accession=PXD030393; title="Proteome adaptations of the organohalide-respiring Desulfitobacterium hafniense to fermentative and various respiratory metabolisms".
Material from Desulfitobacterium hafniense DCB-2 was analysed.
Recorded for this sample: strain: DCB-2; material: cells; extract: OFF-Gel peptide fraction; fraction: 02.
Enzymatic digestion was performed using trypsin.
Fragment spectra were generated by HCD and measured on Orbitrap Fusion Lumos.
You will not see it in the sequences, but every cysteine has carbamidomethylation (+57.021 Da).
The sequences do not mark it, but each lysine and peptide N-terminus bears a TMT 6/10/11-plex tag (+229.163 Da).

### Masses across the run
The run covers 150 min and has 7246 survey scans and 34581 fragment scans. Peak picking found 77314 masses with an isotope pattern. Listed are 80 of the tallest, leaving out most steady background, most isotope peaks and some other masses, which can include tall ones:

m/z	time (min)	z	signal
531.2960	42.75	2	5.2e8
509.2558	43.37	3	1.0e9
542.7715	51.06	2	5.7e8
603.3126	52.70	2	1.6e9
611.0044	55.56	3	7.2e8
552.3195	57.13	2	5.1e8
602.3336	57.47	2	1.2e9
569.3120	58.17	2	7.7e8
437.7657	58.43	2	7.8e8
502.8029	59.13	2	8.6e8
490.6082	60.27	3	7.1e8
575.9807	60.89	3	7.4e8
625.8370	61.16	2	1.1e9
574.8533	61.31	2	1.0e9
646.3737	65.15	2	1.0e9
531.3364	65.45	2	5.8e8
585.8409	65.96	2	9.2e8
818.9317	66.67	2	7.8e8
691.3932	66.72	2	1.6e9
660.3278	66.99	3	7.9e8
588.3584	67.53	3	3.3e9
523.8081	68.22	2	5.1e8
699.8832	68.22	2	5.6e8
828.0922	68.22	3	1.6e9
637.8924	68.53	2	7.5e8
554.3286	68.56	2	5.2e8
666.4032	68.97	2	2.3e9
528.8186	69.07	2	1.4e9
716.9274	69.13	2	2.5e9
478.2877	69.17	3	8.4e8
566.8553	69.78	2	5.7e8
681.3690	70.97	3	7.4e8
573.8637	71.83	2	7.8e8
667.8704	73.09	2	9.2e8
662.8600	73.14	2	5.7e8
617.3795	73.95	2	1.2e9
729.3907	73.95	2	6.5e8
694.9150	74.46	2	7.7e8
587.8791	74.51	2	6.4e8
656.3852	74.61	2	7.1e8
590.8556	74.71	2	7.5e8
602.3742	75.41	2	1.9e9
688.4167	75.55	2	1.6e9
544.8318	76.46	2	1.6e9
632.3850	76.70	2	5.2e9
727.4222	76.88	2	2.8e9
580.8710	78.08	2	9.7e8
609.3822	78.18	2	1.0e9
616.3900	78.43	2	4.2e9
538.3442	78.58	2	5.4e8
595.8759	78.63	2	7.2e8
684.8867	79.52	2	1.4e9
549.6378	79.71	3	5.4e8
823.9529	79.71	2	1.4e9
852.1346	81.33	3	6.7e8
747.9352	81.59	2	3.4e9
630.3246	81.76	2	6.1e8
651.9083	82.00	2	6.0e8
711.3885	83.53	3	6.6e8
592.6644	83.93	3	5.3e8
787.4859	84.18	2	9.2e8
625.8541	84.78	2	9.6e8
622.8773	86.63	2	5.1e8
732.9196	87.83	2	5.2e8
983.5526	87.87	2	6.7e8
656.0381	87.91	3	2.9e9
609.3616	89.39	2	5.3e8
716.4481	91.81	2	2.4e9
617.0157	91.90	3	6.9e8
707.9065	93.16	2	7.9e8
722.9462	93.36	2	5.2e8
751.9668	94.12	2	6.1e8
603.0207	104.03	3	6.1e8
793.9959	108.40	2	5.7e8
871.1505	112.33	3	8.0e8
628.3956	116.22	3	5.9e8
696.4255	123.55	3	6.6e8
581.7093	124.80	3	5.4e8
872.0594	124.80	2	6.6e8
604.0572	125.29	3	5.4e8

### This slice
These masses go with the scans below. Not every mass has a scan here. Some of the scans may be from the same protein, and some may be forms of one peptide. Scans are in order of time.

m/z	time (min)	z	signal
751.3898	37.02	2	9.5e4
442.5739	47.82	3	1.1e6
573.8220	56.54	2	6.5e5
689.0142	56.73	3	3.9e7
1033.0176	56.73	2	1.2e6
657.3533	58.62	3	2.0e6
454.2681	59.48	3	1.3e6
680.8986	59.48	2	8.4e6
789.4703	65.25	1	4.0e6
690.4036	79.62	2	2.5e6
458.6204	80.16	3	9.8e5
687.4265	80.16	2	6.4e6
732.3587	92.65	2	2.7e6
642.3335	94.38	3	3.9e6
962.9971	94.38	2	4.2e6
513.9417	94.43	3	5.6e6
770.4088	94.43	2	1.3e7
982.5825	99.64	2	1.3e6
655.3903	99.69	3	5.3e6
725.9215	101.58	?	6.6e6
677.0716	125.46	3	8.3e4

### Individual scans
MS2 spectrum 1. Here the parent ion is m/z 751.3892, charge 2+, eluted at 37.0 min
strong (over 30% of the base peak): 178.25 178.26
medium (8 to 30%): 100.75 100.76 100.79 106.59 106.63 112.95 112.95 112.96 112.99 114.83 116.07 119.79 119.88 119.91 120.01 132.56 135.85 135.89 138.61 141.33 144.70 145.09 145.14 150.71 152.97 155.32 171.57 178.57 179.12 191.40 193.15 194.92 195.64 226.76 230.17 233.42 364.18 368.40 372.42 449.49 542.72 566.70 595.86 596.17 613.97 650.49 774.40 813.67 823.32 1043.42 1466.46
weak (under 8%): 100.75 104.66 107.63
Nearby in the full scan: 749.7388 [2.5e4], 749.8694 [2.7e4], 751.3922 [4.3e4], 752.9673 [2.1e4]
Peak annotations: none
Leading candidate: not identified

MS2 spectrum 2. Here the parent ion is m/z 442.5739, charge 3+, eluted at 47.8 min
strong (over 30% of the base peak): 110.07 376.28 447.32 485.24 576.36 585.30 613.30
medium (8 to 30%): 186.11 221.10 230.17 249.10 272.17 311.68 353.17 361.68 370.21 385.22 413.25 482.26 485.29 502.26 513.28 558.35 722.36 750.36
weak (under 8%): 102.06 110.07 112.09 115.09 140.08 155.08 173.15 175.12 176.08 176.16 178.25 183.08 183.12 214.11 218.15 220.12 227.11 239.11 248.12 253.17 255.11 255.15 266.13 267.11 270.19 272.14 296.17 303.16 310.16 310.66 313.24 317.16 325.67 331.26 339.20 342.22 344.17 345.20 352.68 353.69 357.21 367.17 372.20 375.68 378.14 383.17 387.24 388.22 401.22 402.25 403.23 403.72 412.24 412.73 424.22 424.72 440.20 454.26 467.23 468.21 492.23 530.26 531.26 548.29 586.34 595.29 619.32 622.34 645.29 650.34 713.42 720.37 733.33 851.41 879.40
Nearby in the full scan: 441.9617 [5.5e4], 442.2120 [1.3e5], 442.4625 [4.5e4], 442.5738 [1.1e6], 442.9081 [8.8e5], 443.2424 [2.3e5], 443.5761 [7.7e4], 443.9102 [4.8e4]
Peak annotations: none
Leading candidate: unidentified

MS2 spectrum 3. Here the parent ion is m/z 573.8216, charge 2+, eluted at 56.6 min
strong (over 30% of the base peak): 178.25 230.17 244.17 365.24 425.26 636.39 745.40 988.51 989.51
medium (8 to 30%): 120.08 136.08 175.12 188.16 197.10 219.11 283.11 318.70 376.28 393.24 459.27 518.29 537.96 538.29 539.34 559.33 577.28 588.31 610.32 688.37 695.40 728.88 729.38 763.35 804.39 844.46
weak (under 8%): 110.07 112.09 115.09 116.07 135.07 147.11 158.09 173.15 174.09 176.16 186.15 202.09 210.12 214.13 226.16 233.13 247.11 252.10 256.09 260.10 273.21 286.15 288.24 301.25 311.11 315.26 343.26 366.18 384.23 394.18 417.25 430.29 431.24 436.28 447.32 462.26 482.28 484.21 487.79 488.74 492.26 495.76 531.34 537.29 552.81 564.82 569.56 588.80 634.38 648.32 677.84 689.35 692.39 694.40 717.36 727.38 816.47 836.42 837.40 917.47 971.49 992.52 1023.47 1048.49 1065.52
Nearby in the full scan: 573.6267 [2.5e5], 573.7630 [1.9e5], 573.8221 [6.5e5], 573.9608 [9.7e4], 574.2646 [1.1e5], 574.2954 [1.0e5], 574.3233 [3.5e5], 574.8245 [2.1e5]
Peak annotations: 175.12 [y1 +R] | 459.27 [y4 +GVQ] | 588.31 [y5 +E] | 717.36 [y6 +E] | 804.39 [y7 +S] | 343.26 [b1 +L] | 430.29 [b2 +S] | 559.33 [b3 +E] | 688.37 [b4 +E] | 745.40 [b5 +G] | 844.46 [b6 +V] | 158.09 [y1-NH3] | 286.15 [y2-NH3] | 315.26 [a1] | 531.34 [a3] | 816.47 [a6] | 564.82 [parent-H2O++] | 112.09 [imm(R-NH3)] | 230.17 [whole tag]
Leading candidate: LSEEGVQR
Probability correct: 0.99
Close rivals: n/a
From: Amidophosphoribosyltransferase (purF, B8FP02)

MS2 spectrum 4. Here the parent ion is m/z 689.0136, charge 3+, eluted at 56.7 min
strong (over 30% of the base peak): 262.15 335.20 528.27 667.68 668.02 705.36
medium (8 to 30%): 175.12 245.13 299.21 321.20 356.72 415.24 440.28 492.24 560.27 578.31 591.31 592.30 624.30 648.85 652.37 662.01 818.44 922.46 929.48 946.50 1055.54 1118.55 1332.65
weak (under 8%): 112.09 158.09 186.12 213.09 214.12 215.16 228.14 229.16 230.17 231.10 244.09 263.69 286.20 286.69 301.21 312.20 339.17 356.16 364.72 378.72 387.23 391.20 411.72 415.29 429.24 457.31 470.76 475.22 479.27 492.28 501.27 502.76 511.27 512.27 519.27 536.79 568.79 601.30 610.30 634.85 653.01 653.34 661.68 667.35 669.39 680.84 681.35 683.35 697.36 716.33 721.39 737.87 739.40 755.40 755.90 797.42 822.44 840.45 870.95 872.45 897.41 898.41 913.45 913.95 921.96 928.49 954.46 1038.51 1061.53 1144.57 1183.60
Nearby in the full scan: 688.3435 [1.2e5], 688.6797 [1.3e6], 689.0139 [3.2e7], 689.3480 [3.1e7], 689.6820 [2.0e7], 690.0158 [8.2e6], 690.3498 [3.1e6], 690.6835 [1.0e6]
Peak annotations: 175.12 [y1 +R] | 262.15 [y2 +S] | 391.20 [y3 +E] | 492.24 [y4 +T] | 591.31 [y5 +V] | 705.36 [y6 +N] | 818.44 [y7 +L] | 946.50 [y8 +Q] | 1061.53 [y9 +D] | 301.21 [b1 +A] | 457.31 [b2 +R] | 229.16 [b2++] | 669.39 [b4 +PD] | 335.20 [b4++] | 378.72 [b5++ +S] | 429.24 [b6++ +T] | 502.76 [b7++ +M(ox)] | 560.27 [b8++ +D] | 624.30 [b9++ +Q] | 680.84 [b10++ +L] | 737.87 [b11++ +N] | 158.09 [y1-NH3] | 245.13 [y2-NH3] | 475.22 [y4-NH3] | 928.49 [y8-H2O] | 929.48 [y8-NH3] | 1144.57 [y10-CH4SO] | 1332.65 [y12-CH4SO] | 440.28 [b2-NH3] | 652.37 [b4-NH3] | 739.40 [b5-NH3] | 840.45 [b6-NH3] | 1055.54 [b8-CH4SO] | 1183.60 [b9-CH4SO] | 667.68 [parent-CH4SO+++] | 186.12 [internal NV-CO] | 213.09 [internal PD] | 214.12 [internal NV] | 228.14 [internal LN] | 231.10 [internal TE] | 244.09 [internal DQ] | 112.09 [imm(R-NH3)] | 230.17 [whole tag] | 668.02 [parent-CH4SO+++ M+1] | 681.35 [b10++ M+1]
Leading candidate: ARPDSTM(ox)DQLNVTESR
Probability correct: 0.99
Close rivals: n/a
From: Amidophosphoribosyltransferase (purF, B8FP02)

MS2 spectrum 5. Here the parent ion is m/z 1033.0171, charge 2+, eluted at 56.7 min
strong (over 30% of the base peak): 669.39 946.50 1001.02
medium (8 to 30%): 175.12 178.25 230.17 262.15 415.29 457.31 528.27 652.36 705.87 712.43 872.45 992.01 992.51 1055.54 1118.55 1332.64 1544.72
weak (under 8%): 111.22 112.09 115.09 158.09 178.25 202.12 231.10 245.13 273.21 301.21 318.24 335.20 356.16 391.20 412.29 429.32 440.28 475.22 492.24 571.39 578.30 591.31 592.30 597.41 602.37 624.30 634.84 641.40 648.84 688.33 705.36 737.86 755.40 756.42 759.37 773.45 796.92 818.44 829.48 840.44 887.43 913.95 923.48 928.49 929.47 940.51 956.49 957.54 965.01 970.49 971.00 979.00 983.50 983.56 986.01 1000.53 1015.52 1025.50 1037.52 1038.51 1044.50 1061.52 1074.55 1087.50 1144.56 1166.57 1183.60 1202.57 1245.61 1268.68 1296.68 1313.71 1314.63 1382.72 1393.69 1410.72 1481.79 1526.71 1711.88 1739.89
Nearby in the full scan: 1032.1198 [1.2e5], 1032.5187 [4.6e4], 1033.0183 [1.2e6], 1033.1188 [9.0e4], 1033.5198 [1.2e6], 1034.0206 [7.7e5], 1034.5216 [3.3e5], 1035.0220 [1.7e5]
Same neutral mass as scan 4, in a different charge state and at about the same time. The peaks in common include scan 4's y2, y3, y4, y5, y6, y7, y8 and y9.
Peak annotations: 175.12 [y1 +R] | 262.15 [y2 +S] | 391.20 [y3 +E] | 492.24 [y4 +T] | 591.31 [y5 +V] | 705.36 [y6 +N] | 818.44 [y7 +L] | 946.50 [y8 +Q] | 1061.52 [y9 +D] | 301.21 [b1 +A] | 457.31 [b2 +R] | 669.39 [b4 +PD] | 756.42 [b5 +S] | 624.30 [b9++] | 737.86 [b11++ +LN] | 158.09 [y1-NH3] | 245.13 [y2-NH3] | 475.22 [y4-NH3] | 688.33 [y6-NH3] | 928.49 [y8-H2O] | 929.47 [y8-NH3] | 1044.50 [y9-NH3] | 1144.56 [y10-CH4SO] | 1245.61 [y11-CH4SO] | 1332.64 [y12-CH4SO] | 1544.72 [y14-CH4SO] | 440.28 [b2-NH3] | 652.36 [b4-NH3] | 840.44 [b6-NH3] | 940.51 [b7-CH4SO] | 1055.54 [b8-CH4SO] | 1183.60 [b9-CH4SO] | 1296.68 [b10-CH4SO] | 1410.72 [b11-CH4SO] | 1739.89 [b14-CH4SO] | 273.21 [a1] | 429.32 [a2] | 641.40 [a4] | 1001.02 [parent-CH4SO++] | 112.09 [imm(R-NH3)] | 230.17 [whole tag]
Leading candidate: ARPDSTM(ox)DQLNVTESR
Probability correct: 0.99
Close rivals: n/a
From: Amidophosphoribosyltransferase (purF, B8FP02)

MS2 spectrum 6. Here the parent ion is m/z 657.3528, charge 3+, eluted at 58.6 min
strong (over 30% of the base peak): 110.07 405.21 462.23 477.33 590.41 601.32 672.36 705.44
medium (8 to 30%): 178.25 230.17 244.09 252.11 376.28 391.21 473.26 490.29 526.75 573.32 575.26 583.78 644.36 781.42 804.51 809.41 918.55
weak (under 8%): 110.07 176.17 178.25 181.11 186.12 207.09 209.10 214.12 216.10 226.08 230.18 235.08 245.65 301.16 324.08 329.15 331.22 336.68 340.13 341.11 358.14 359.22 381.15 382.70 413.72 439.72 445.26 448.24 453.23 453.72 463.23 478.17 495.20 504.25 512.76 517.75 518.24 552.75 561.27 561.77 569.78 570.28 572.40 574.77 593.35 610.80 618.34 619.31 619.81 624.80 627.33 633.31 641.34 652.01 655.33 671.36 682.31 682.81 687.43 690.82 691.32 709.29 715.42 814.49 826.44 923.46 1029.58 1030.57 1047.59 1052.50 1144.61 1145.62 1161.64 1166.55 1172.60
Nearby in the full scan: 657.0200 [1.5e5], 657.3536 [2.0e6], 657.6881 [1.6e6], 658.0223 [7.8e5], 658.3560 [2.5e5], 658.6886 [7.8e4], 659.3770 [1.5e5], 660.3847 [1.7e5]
Peak annotations: 376.28 [y1 +K] | 477.33 [y2 +T] | 590.41 [y3 +L] | 705.44 [y4 +D] | 804.51 [y5 +V] | 918.55 [y6 +N] | 1047.59 [y7 +E] | 1161.64 [y8 +N] | 359.22 [b1 +E] | 473.26 [b2 +N] | 601.32 [b3 +Q] | 672.36 [b4 +A] | 809.41 [b5 +H] | 405.21 [b5++] | 923.46 [b6 +N] | 462.23 [b6++] | 1052.50 [b7 +E] | 526.75 [b7++] | 1166.55 [b8 +N] | 583.78 [b8++] | 633.31 [b9++ +V] | 690.82 [b10++ +D] | 572.40 [y3-H2O] | 687.43 [y4-H2O] | 1029.58 [y7-H2O] | 1030.57 [y7-NH3] | 1144.61 [y8-NH3] | 641.34 [y9-NH3++] | 655.33 [b4-NH3] | 453.23 [b6-H2O++] | 453.72 [b6-NH3++] | 517.75 [b7-H2O++] | 518.24 [b7-NH3++] | 574.77 [b8-H2O++] | 575.26 [b8-NH3++] | 624.80 [b9-NH3++] | 682.31 [b10-NH3++] | 331.22 [a1] | 445.26 [a2] | 573.32 [a3] | 644.36 [a4] | 781.42 [a5] | 181.11 [internal AH-CO] | 186.12 [internal NV-CO] | 209.10 [internal AH] | 214.12 [internal NV] | 216.10 [internal NE-CO] | 226.08 [internal NE-H2O] | 244.09 [internal NE] | 252.11 [internal HN] | 329.15 [internal NVD] | 340.13 [internal NEN-H2O] | 358.14 [internal NEN] | 381.15 [internal HNE] | 495.20 [internal HNEN] | 110.07 [imm(H)] | 230.17 [whole tag] | 682.81 [b10-NH3++ M+1] | 691.32 [b10++ M+1] | 1145.62 [y8-NH3 M+1]
Leading candidate: ENQAHNENVDLTK
Probability correct: 0.99
Close rivals: n/a
From: Extracellular solute-binding protein family 5 (Dhaf_0331, B8G0X9)

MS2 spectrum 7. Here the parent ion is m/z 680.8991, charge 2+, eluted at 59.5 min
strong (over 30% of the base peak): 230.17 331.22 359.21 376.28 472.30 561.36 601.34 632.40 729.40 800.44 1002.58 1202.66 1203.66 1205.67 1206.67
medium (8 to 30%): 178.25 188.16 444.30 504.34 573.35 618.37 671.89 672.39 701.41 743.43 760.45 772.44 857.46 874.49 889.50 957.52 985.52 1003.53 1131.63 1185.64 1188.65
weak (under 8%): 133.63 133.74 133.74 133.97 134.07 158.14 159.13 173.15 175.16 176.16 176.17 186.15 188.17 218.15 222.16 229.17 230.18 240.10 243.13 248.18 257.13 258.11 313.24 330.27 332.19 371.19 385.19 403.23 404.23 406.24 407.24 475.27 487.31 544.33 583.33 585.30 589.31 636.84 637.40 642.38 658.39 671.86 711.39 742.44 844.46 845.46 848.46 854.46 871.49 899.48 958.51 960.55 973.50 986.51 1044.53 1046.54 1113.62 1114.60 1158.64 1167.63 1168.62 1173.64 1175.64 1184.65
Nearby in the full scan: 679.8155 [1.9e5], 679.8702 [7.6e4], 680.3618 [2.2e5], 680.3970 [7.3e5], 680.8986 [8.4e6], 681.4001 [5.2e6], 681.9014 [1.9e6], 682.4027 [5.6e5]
Peak annotations: 376.28 [y1 +K] | 504.34 [y2 +Q] | 561.36 [y3 +G] | 632.40 [y4 +A] | 760.45 [y5 +Q] | 889.50 [y6 +E] | 1002.58 [y7 +L] | 359.21 [b1 +E] | 472.30 [b2 +L] | 601.34 [b3 +E] | 729.40 [b4 +Q] | 800.44 [b5 +A] | 857.46 [b6 +G] | 985.52 [b7 +Q] | 487.31 [y2-NH3] | 544.33 [y3-NH3] | 743.43 [y5-NH3] | 871.49 [y6-H2O] | 583.33 [b3-H2O] | 711.39 [b4-H2O] | 331.22 [a1] | 444.30 [a2] | 573.35 [a3] | 701.41 [a4] | 772.44 [a5] | 957.52 [a7] | 671.89 [parent-H2O++] | 672.39 [parent-NH3++] | 240.10 [internal EQ-H2O] | 243.13 [internal LE] | 257.13 [internal QAG] | 258.11 [internal EQ] | 371.19 [internal LEQ] | 385.19 [internal QAGQ] | 230.17 [whole tag]
Leading candidate: ELEQAGQK
Probability correct: 0.99
Close rivals: n/a
From: Efflux transporter, RND family, MFP subunit (Dhaf_1550, B8FP75)

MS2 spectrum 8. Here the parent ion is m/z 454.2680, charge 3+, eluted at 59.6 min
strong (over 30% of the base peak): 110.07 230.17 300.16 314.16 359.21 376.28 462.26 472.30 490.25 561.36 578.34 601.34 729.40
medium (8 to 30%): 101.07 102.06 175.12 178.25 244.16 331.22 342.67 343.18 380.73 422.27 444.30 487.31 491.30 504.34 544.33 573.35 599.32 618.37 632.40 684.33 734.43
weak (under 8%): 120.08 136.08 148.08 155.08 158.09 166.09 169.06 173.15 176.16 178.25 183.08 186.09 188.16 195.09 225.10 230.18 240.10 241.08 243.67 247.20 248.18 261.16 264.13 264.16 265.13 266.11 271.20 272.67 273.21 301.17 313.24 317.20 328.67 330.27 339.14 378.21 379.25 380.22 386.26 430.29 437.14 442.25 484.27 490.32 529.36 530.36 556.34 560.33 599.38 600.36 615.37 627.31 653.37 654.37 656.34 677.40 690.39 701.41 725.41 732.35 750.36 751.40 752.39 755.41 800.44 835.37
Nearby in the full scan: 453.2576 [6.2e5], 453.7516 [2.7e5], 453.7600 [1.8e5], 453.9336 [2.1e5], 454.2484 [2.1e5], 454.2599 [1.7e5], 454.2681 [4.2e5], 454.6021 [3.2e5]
The same neutral mass as scan 7, in a different charge state and at about the same time. Shared peaks include scan 7's b2, b3, b4, b5, y1, y2, y3 and y4.
Peak annotations: 376.28 [y1 +K] | 504.34 [y2 +Q] | 561.36 [y3 +G] | 632.40 [y4 +A] | 359.21 [b1 +E] | 472.30 [b2 +L] | 601.34 [b3 +E] | 729.40 [b4 +Q] | 800.44 [b5 +A] | 487.31 [y2-NH3] | 244.16 [y2-NH3++] | 544.33 [y3-NH3] | 272.67 [y3-NH3++] | 615.37 [y4-NH3] | 331.22 [a1] | 444.30 [a2] | 573.35 [a3] | 701.41 [a4] | 158.09 [internal GQ-CO] | 186.09 [internal GQ] | 101.07 [imm(Q)] | 102.06 [imm(E)] | 230.17 [whole tag]
Leading candidate: ELEQAGQK
Probability correct: 0.99
Close rivals: n/a
From: Efflux transporter, RND family, MFP subunit (Dhaf_1550, B8FP75)

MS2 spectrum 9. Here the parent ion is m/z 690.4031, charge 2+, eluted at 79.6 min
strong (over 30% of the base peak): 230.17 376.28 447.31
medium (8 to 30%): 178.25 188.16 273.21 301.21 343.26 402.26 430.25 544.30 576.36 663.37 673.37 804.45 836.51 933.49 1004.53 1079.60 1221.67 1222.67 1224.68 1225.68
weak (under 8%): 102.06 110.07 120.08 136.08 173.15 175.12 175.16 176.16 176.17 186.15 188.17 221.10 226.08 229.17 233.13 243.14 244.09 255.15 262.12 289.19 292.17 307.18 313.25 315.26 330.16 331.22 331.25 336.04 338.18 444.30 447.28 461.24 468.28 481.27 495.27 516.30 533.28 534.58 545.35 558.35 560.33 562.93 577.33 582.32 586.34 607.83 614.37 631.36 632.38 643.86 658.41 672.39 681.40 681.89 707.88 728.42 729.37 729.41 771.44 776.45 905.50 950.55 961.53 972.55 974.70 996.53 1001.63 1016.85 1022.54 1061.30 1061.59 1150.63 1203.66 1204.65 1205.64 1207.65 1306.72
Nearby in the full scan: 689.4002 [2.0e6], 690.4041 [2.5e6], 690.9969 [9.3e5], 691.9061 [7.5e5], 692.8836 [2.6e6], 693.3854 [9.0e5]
Peak annotations: 376.28 [y1 +K] | 447.31 [y2 +A] | 576.36 [y3 +E] | 836.51 [y5 +FI] | 950.55 [y6 +N] | 1079.60 [y7 +E] | 301.21 [b1 +A] | 430.25 [b2 +E] | 544.30 [b3 +N] | 804.45 [b5 +FI] | 933.49 [b6 +E] | 1004.53 [b7 +A] | 558.35 [y3-H2O] | 1061.59 [y7-H2O] | 273.21 [a1] | 402.26 [a2] | 516.30 [a3] | 776.45 [a5] | 905.50 [a6] | 681.40 [parent-H2O++] | 681.89 [parent-NH3++] | 226.08 [internal EN-H2O] | 243.14 [internal IE] | 244.09 [internal EN] | 262.12 [internal NF] | 102.06 [imm(E)] | 120.08 [imm(F)] | 230.17 [whole tag]
Leading candidate: AENFIEAK
Probability correct: 0.40
Close rivals: AENFLEAK (0.40)
These differ only by I and L, which have the same mass.
From: Transcriptional regulator, CdaR (Dhaf_0484, B8FU02), if the peptide is right

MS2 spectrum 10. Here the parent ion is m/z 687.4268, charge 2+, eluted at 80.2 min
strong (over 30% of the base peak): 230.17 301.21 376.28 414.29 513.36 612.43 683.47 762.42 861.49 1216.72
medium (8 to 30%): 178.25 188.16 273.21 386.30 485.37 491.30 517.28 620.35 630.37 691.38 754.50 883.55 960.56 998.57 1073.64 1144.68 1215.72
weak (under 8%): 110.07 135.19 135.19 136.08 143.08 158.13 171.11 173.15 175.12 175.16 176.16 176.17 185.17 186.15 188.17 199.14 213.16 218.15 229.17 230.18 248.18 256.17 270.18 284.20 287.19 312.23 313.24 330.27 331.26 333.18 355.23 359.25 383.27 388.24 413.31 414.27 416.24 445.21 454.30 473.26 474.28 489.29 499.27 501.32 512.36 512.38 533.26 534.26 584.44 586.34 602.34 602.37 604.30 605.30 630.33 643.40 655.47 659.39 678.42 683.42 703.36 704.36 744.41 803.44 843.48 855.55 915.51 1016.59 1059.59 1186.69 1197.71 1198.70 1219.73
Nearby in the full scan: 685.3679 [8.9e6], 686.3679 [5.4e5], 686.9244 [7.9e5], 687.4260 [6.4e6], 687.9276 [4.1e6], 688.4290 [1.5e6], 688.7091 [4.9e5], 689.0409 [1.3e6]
Peak annotations: 376.28 [y1 +K] | 491.30 [y2 +D] | 620.35 [y3 +E] | 691.38 [y4 +A] | 762.42 [y5 +A] | 861.49 [y6 +V] | 960.56 [y7 +V] | 1073.64 [y8 +L] | 301.21 [b1 +A] | 414.29 [b2 +L] | 513.36 [b3 +V] | 612.43 [b4 +V] | 683.47 [b5 +A] | 754.50 [b6 +A] | 883.55 [b7 +E] | 998.57 [b8 +D] | 359.25 [y1-NH3] | 474.28 [y2-NH3] | 602.34 [y3-H2O] | 744.41 [y5-H2O] | 843.48 [y6-H2O] | 273.21 [a1] | 386.30 [a2] | 485.37 [a3] | 584.44 [a4] | 655.47 [a5] | 855.55 [a7] | 678.42 [parent-H2O++] | 143.08 [internal AA] | 171.11 [internal VA] | 185.17 [internal LV-CO] | 199.14 [internal VV] | 213.16 [internal LV] | 270.18 [internal VVA] | 312.23 [internal LVV] | 383.27 [internal LVVA] | 230.17 [whole tag]
Leading candidate: ALVVAAEDK
Probability correct: 0.99
Close rivals: n/a
From: Amidophosphoribosyltransferase (purF, B8FP02)

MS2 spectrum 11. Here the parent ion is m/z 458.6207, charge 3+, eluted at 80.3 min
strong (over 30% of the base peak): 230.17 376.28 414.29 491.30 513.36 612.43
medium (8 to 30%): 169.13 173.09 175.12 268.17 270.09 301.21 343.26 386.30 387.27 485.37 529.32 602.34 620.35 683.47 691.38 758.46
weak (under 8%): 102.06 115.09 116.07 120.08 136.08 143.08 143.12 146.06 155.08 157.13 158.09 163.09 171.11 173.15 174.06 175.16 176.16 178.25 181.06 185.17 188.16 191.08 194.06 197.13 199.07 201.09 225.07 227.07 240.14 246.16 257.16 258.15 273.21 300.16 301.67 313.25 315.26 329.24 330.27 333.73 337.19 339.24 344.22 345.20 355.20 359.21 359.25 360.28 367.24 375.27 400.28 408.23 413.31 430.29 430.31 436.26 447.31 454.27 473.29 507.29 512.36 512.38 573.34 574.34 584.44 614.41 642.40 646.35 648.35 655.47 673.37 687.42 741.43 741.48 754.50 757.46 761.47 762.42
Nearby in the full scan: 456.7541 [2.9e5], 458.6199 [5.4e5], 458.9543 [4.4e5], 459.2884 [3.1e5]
Same neutral mass as scan 10, in a different charge state and at about the same time. Shared peaks include that scan's b4, b5, b6, y1, y2, y3, y4 and y5.
Peak annotations: 376.28 [y1 +K] | 491.30 [y2 +D] | 246.16 [y2++] | 620.35 [y3 +E] | 691.38 [y4 +A] | 762.42 [y5 +A] | 301.21 [b1 +A] | 414.29 [b2 +L] | 513.36 [b3 +V] | 612.43 [b4 +V] | 683.47 [b5 +A] | 754.50 [b6 +A] | 359.25 [y1-NH3] | 473.29 [y2-H2O] | 602.34 [y3-H2O] | 301.67 [y3-H2O++] | 673.37 [y4-H2O] | 337.19 [y4-H2O++] | 273.21 [a1] | 386.30 [a2] | 485.37 [a3] | 584.44 [a4] | 655.47 [a5] | 687.42 [parent++] | 115.09 [internal AA-CO] | 143.08 [internal AA] | 143.12 [internal VA-CO] | 171.11 [internal VA] | 173.09 [internal AE-CO] | 201.09 [internal AE] | 102.06 [imm(E)] | 230.17 [whole tag]
Leading candidate: ALVVAAEDK
Probability correct: 0.99
Close rivals: n/a
From: Amidophosphoribosyltransferase (purF, B8FP02)

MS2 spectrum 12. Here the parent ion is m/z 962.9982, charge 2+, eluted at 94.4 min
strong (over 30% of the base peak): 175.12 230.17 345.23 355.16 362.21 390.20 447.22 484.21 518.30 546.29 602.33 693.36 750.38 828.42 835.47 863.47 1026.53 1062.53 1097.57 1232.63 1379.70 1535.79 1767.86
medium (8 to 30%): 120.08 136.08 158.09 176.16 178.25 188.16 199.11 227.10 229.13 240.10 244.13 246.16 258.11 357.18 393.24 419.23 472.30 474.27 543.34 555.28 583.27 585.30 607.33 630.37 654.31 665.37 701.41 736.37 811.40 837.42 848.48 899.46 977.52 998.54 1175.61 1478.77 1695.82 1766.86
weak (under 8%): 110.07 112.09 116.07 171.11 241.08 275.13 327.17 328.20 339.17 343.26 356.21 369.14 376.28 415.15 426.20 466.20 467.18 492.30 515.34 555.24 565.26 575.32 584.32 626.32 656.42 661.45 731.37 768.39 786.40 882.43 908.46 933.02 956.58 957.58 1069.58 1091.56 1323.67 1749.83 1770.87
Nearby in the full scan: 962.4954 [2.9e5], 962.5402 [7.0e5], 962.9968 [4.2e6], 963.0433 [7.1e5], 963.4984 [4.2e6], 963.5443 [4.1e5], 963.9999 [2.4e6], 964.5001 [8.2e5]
Peak annotations: 175.12 [y1 +R] | 246.16 [y2 +A] | 345.23 [y3 +V] | 474.27 [y4 +E] | 602.33 [y5 +Q] | 731.37 [y6 +E] | 828.42 [y7 +P] | 899.46 [y8 +A] | 1062.53 [y9 +Y] | 1175.61 [y10 +I] | 1232.63 [y11 +G] | 1379.70 [y12 +F] | 1478.77 [y13 +V] | 1535.79 [y14 +G] | 768.39 [y14++] | 390.20 [b1 +C] | 447.22 [b2 +G] | 546.29 [b3 +V] | 693.36 [b4 +F] | 750.38 [b5 +G] | 863.47 [b6 +I] | 1026.53 [b7 +Y] | 1097.57 [b8 +A] | 1323.67 [b10 +PE] | 158.09 [y1-NH3] | 229.13 [y2-NH3] | 328.20 [y3-NH3] | 584.32 [y5-H2O] | 585.30 [y5-NH3] | 811.40 [y7-NH3] | 882.43 [y8-NH3] | 362.21 [a1] | 419.23 [a2] | 518.30 [a3] | 665.37 [a4] | 835.47 [a6] | 998.54 [a7] | 1069.58 [a8] | 171.11 [internal GI] | 199.11 [internal PE-CO] | 227.10 [internal PE] | 240.10 [internal EQ-H2O] | 258.11 [internal EQ] | 339.17 [internal QEV-H2O] | 355.16 [internal PEQ] | 357.18 [internal QEV] | 426.20 [internal APEQ] | 484.21 [internal PEQE] | 583.27 [internal PEQEV] | 654.31 [internal PEQEVA] | 112.09 [imm(R-NH3)] | 120.08 [imm(F)] | 136.08 [imm(Y)] | 230.17 [whole tag]
Leading candidate: CGVFGIYAPEQEVAR
Probability correct: 0.99
Close rivals: n/a
From: Amidophosphoribosyltransferase (purF, B8FP02)

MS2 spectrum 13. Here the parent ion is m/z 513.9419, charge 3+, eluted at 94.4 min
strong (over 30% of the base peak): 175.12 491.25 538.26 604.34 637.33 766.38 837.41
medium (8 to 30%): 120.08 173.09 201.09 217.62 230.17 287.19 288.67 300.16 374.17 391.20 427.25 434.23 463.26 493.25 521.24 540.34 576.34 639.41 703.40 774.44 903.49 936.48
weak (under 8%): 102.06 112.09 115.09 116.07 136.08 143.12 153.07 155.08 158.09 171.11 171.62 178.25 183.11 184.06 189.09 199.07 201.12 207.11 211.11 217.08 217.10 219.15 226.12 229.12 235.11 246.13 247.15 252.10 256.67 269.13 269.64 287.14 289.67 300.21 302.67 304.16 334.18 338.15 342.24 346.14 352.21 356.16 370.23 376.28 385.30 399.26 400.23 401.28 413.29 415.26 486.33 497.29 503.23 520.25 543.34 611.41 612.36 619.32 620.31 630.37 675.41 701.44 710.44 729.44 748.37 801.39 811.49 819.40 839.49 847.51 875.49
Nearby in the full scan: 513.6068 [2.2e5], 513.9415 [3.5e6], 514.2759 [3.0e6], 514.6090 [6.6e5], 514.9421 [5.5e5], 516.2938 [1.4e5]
Peak annotations: 175.12 [y1 +R] | 304.16 [y2 +E] | 391.20 [y3 +S] | 538.26 [y4 +F] | 269.64 [y4++] | 637.33 [y5 +V] | 766.38 [y6 +E] | 837.41 [y7 +A] | 936.48 [y8 +V] | 287.19 [b1 +G] | 434.23 [b2 +M(ox)] | 491.25 [b3 +G] | 604.34 [b4 +L] | 703.40 [b5 +V] | 774.44 [b6 +A] | 903.49 [b7 +E] | 158.09 [y1-NH3] | 287.14 [y2-NH3] | 374.17 [y3-NH3] | 520.25 [y4-H2O] | 521.24 [y4-NH3] | 619.32 [y5-H2O] | 620.31 [y5-NH3] | 748.37 [y6-H2O] | 819.40 [y7-H2O] | 370.23 [b2-CH4SO] | 427.25 [b3-CH4SO] | 540.34 [b4-CH4SO] | 639.41 [b5-CH4SO] | 710.44 [b6-CH4SO] | 839.49 [b7-CH4SO] | 463.26 [a3] | 576.34 [a4] | 675.41 [a5] | 875.49 [a7] | 143.12 [internal GL-CO] | 171.11 [internal GL] | 173.09 [internal AE-CO] | 189.09 [internal SE-CO] | 199.07 [internal SE-H2O] | 201.09 [internal AE] | 201.12 [internal EV-CO] | 207.11 [internal FS-CO] | 211.11 [internal EV-H2O] | 217.08 [internal SE] | 217.10 [internal FS-H2O] | 219.15 [internal VF-CO] | 229.12 [internal EV] | 235.11 [internal FS] | 247.15 [internal VF] | 300.16 [internal VAE] | 334.18 [internal VFS] | 102.06 [imm(E)] | 112.09 [imm(R-NH3)] | 120.08 [imm(F)] | 230.17 [whole tag]
Leading candidate: GM(ox)GLVAEVFSER
Probability correct: 0.99
Close rivals: n/a
From: Amidophosphoribosyltransferase (purF, B8FP02)

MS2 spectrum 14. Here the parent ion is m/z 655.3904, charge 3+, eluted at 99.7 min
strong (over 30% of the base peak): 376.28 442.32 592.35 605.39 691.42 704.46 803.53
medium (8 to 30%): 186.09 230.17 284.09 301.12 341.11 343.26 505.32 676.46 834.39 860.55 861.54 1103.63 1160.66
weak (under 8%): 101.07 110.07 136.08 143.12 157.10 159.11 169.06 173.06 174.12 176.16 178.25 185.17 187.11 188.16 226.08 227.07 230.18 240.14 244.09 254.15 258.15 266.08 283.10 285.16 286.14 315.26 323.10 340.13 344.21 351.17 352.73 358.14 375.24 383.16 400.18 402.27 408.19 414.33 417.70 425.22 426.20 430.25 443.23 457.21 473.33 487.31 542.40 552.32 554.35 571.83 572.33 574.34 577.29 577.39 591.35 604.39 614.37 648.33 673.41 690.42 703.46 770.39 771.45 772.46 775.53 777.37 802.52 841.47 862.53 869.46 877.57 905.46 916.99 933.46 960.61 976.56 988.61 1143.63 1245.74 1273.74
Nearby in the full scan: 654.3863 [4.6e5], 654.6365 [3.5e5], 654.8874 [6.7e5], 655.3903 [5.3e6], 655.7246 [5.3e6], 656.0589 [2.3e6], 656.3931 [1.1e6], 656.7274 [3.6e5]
Peak annotations: 376.28 [y1 +K] | 505.32 [y2 +E] | 592.35 [y3 +S] | 691.42 [y4 +V] | 976.56 [y7 +DGI] | 343.26 [b1 +L] | 442.32 [b2 +V] | 605.39 [b3 +Y] | 704.46 [b4 +V] | 803.53 [b5 +V] | 860.55 [b6 +G] | 988.61 [b7 +Q] | 1103.63 [b8 +D] | 1160.66 [b9 +G] | 1273.74 [b10 +I] | 487.31 [y2-H2O] | 574.34 [y3-H2O] | 673.41 [y4-H2O] | 1143.63 [b9-NH3] | 315.26 [a1] | 414.33 [a2] | 577.39 [a3] | 676.46 [a4] | 775.53 [a5] | 960.61 [a7] | 1245.74 [a10] | 157.10 [internal VG] | 159.11 [internal VS-CO] | 173.06 [internal DG] | 186.09 [internal GQ] | 187.11 [internal VS] | 244.09 [internal QD] | 285.16 [internal VGQ] | 286.14 [internal DGI] | 301.12 [internal GQD] | 358.14 [internal GQDG] | 400.18 [internal VGQD] | 101.07 [imm(Q)] | 136.08 [imm(Y)] | 230.17 [whole tag]
Leading candidate: LVYVVGQDGIVSEK
Probability correct: 0.99
Close rivals: n/a
From: Efflux transporter, RND family, MFP subunit (Dhaf_1550, B8FP75)

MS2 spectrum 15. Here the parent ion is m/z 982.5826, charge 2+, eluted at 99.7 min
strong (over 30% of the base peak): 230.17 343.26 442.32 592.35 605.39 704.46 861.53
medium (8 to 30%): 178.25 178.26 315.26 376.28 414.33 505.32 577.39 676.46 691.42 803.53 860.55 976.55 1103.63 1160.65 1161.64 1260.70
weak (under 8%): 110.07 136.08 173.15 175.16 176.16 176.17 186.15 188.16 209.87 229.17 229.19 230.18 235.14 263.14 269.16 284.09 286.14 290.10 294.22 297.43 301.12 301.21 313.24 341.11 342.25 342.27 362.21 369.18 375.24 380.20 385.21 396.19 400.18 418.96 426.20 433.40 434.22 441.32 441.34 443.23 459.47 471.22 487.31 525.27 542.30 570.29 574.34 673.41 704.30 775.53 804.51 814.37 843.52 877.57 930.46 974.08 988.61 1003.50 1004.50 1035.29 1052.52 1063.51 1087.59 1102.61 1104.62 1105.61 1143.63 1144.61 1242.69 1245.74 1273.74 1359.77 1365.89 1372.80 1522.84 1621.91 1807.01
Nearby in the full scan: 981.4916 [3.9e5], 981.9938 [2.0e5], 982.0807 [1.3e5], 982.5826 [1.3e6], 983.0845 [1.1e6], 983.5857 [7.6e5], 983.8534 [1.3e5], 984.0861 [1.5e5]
Same neutral mass as scan 14, in a different charge state and at about the same time. Recurring here: scan 14's b8, b9, b10, y1, y2, y3, y4 and y7.
Peak annotations: 376.28 [y1 +K] | 505.32 [y2 +E] | 592.35 [y3 +S] | 691.42 [y4 +V] | 804.51 [y5 +I] | 861.53 [y6 +G] | 976.55 [y7 +D] | 1104.62 [y8 +Q] | 1161.64 [y9 +G] | 1260.70 [y10 +V] | 1359.77 [y11 +V] | 1522.84 [y12 +Y] | 1621.91 [y13 +V] | 343.26 [b1 +L] | 442.32 [b2 +V] | 605.39 [b3 +Y] | 704.46 [b4 +V] | 803.53 [b5 +V] | 860.55 [b6 +G] | 988.61 [b7 +Q] | 1103.63 [b8 +D] | 1160.65 [b9 +G] | 1273.74 [b10 +I] | 1372.80 [b11 +V] | 487.31 [y2-H2O] | 574.34 [y3-H2O] | 673.41 [y4-H2O] | 843.52 [y6-H2O] | 1087.59 [y8-NH3] | 1144.61 [y9-NH3] | 1242.69 [y10-H2O] | 1143.63 [b9-NH3] | 315.26 [a1] | 414.33 [a2] | 577.39 [a3] | 676.46 [a4] | 775.53 [a5] | 1245.74 [a10] | 974.08 [parent-NH3++] | 235.14 [internal VY-CO] | 263.14 [internal VY] | 286.14 [internal DGI] | 301.12 [internal GQD] | 362.21 [internal VYV] | 385.21 [internal DGIV] | 400.18 [internal VGQD] | 136.08 [imm(Y)] | 230.17 [whole tag]
Leading candidate: LVYVVGQDGIVSEK
Probability correct: 0.99
Close rivals: n/a
From: Efflux transporter, RND family, MFP subunit (Dhaf_1550, B8FP75)

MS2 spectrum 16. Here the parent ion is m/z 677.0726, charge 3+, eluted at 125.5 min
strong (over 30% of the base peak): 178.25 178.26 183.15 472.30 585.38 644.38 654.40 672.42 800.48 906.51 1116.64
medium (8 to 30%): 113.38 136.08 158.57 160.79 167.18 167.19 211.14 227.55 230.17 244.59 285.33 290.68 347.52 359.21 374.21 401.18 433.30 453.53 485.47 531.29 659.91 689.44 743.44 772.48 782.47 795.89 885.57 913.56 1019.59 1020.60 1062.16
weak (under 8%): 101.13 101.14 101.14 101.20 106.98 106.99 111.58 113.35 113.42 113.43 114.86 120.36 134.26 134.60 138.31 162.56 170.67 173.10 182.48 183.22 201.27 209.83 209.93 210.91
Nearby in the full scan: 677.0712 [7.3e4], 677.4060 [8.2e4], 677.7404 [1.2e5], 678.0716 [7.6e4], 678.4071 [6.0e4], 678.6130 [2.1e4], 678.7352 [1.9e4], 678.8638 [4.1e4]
Peak annotations: 531.29 [y4] | 644.38 [y5 +I] | 743.44 [y6 +V] | 906.51 [y7 +Y] | 1019.59 [y8 +I] | 1116.64 [y9 +P] | 359.21 [b1 +E] | 472.30 [b2 +L] | 585.38 [b3 +L] | 672.42 [b4 +S] | 800.48 [b5 +Q] | 913.56 [b6 +I] | 401.18 [y3-NH3] | 654.40 [b4-H2O] | 782.47 [b5-H2O] | 772.48 [a5] | 885.57 [a6] | 183.15 [internal IP-CO] | 211.14 [internal IP] | 374.21 [internal PIY] | 136.08 [imm(Y)] | 230.17 [whole tag] | 1020.60 [y8 M+1]
Leading candidate: ELLSQIPIYVILNER
Probability correct: 0.99
Close rivals: n/a
From: Glucokinase (glk, B8G1E1)

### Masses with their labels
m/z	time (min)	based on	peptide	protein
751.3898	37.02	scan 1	not assigned	-
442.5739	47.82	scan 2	not assigned	-
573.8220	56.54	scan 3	LSEEGVQR	purF
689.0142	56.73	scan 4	ARPDSTM(ox)DQLNVTESR	purF
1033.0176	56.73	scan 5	ARPDSTM(ox)DQLNVTESR	purF
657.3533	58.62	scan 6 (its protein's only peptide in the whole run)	ENQAHNENVDLTK	Extracellular solute-binding protein family 5 (B8G0X9) (rests on one peptide)
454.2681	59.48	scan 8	ELEQAGQK	Efflux transporter, RND family, MFP subunit (B8FP75)
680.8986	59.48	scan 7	ELEQAGQK	Efflux transporter, RND family, MFP subunit (B8FP75)
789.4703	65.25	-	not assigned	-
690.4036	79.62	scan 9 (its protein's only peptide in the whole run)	AENFIEAK (only a guess)	Transcriptional regulator, CdaR (B8FU02), if the peptide is right (rests on one peptide)
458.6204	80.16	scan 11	ALVVAAEDK	purF
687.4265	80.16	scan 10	ALVVAAEDK	purF
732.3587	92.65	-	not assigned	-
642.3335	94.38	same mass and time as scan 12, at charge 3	CGVFGIYAPEQEVAR	purF
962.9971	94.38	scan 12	CGVFGIYAPEQEVAR	purF
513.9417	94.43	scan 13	GM(ox)GLVAEVFSER	purF
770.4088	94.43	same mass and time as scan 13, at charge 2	GM(ox)GLVAEVFSER	purF
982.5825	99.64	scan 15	LVYVVGQDGIVSEK	Efflux transporter, RND family, MFP subunit (B8FP75)
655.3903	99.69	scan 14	LVYVVGQDGIVSEK	Efflux transporter, RND family, MFP subunit (B8FP75)
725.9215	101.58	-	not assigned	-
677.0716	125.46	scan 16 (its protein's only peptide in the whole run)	ELLSQIPIYVILNER	glk (rests on one peptide)

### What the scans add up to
- Scans 3, 4, 5, 10, 11, 12 and 13: 5 peptides of Amidophosphoribosyltransferase (purF, B8FP02). These scans cover residues 13-27, 59-70, 173-181, 258-273 and 430-437 of its 472 residues.
- Scans 7, 8, 14 and 15: 2 peptides of Efflux transporter, RND family, MFP subunit (Dhaf_1550, B8FP75). These scans cover residues 167-174 and 355-368 of its 413 residues.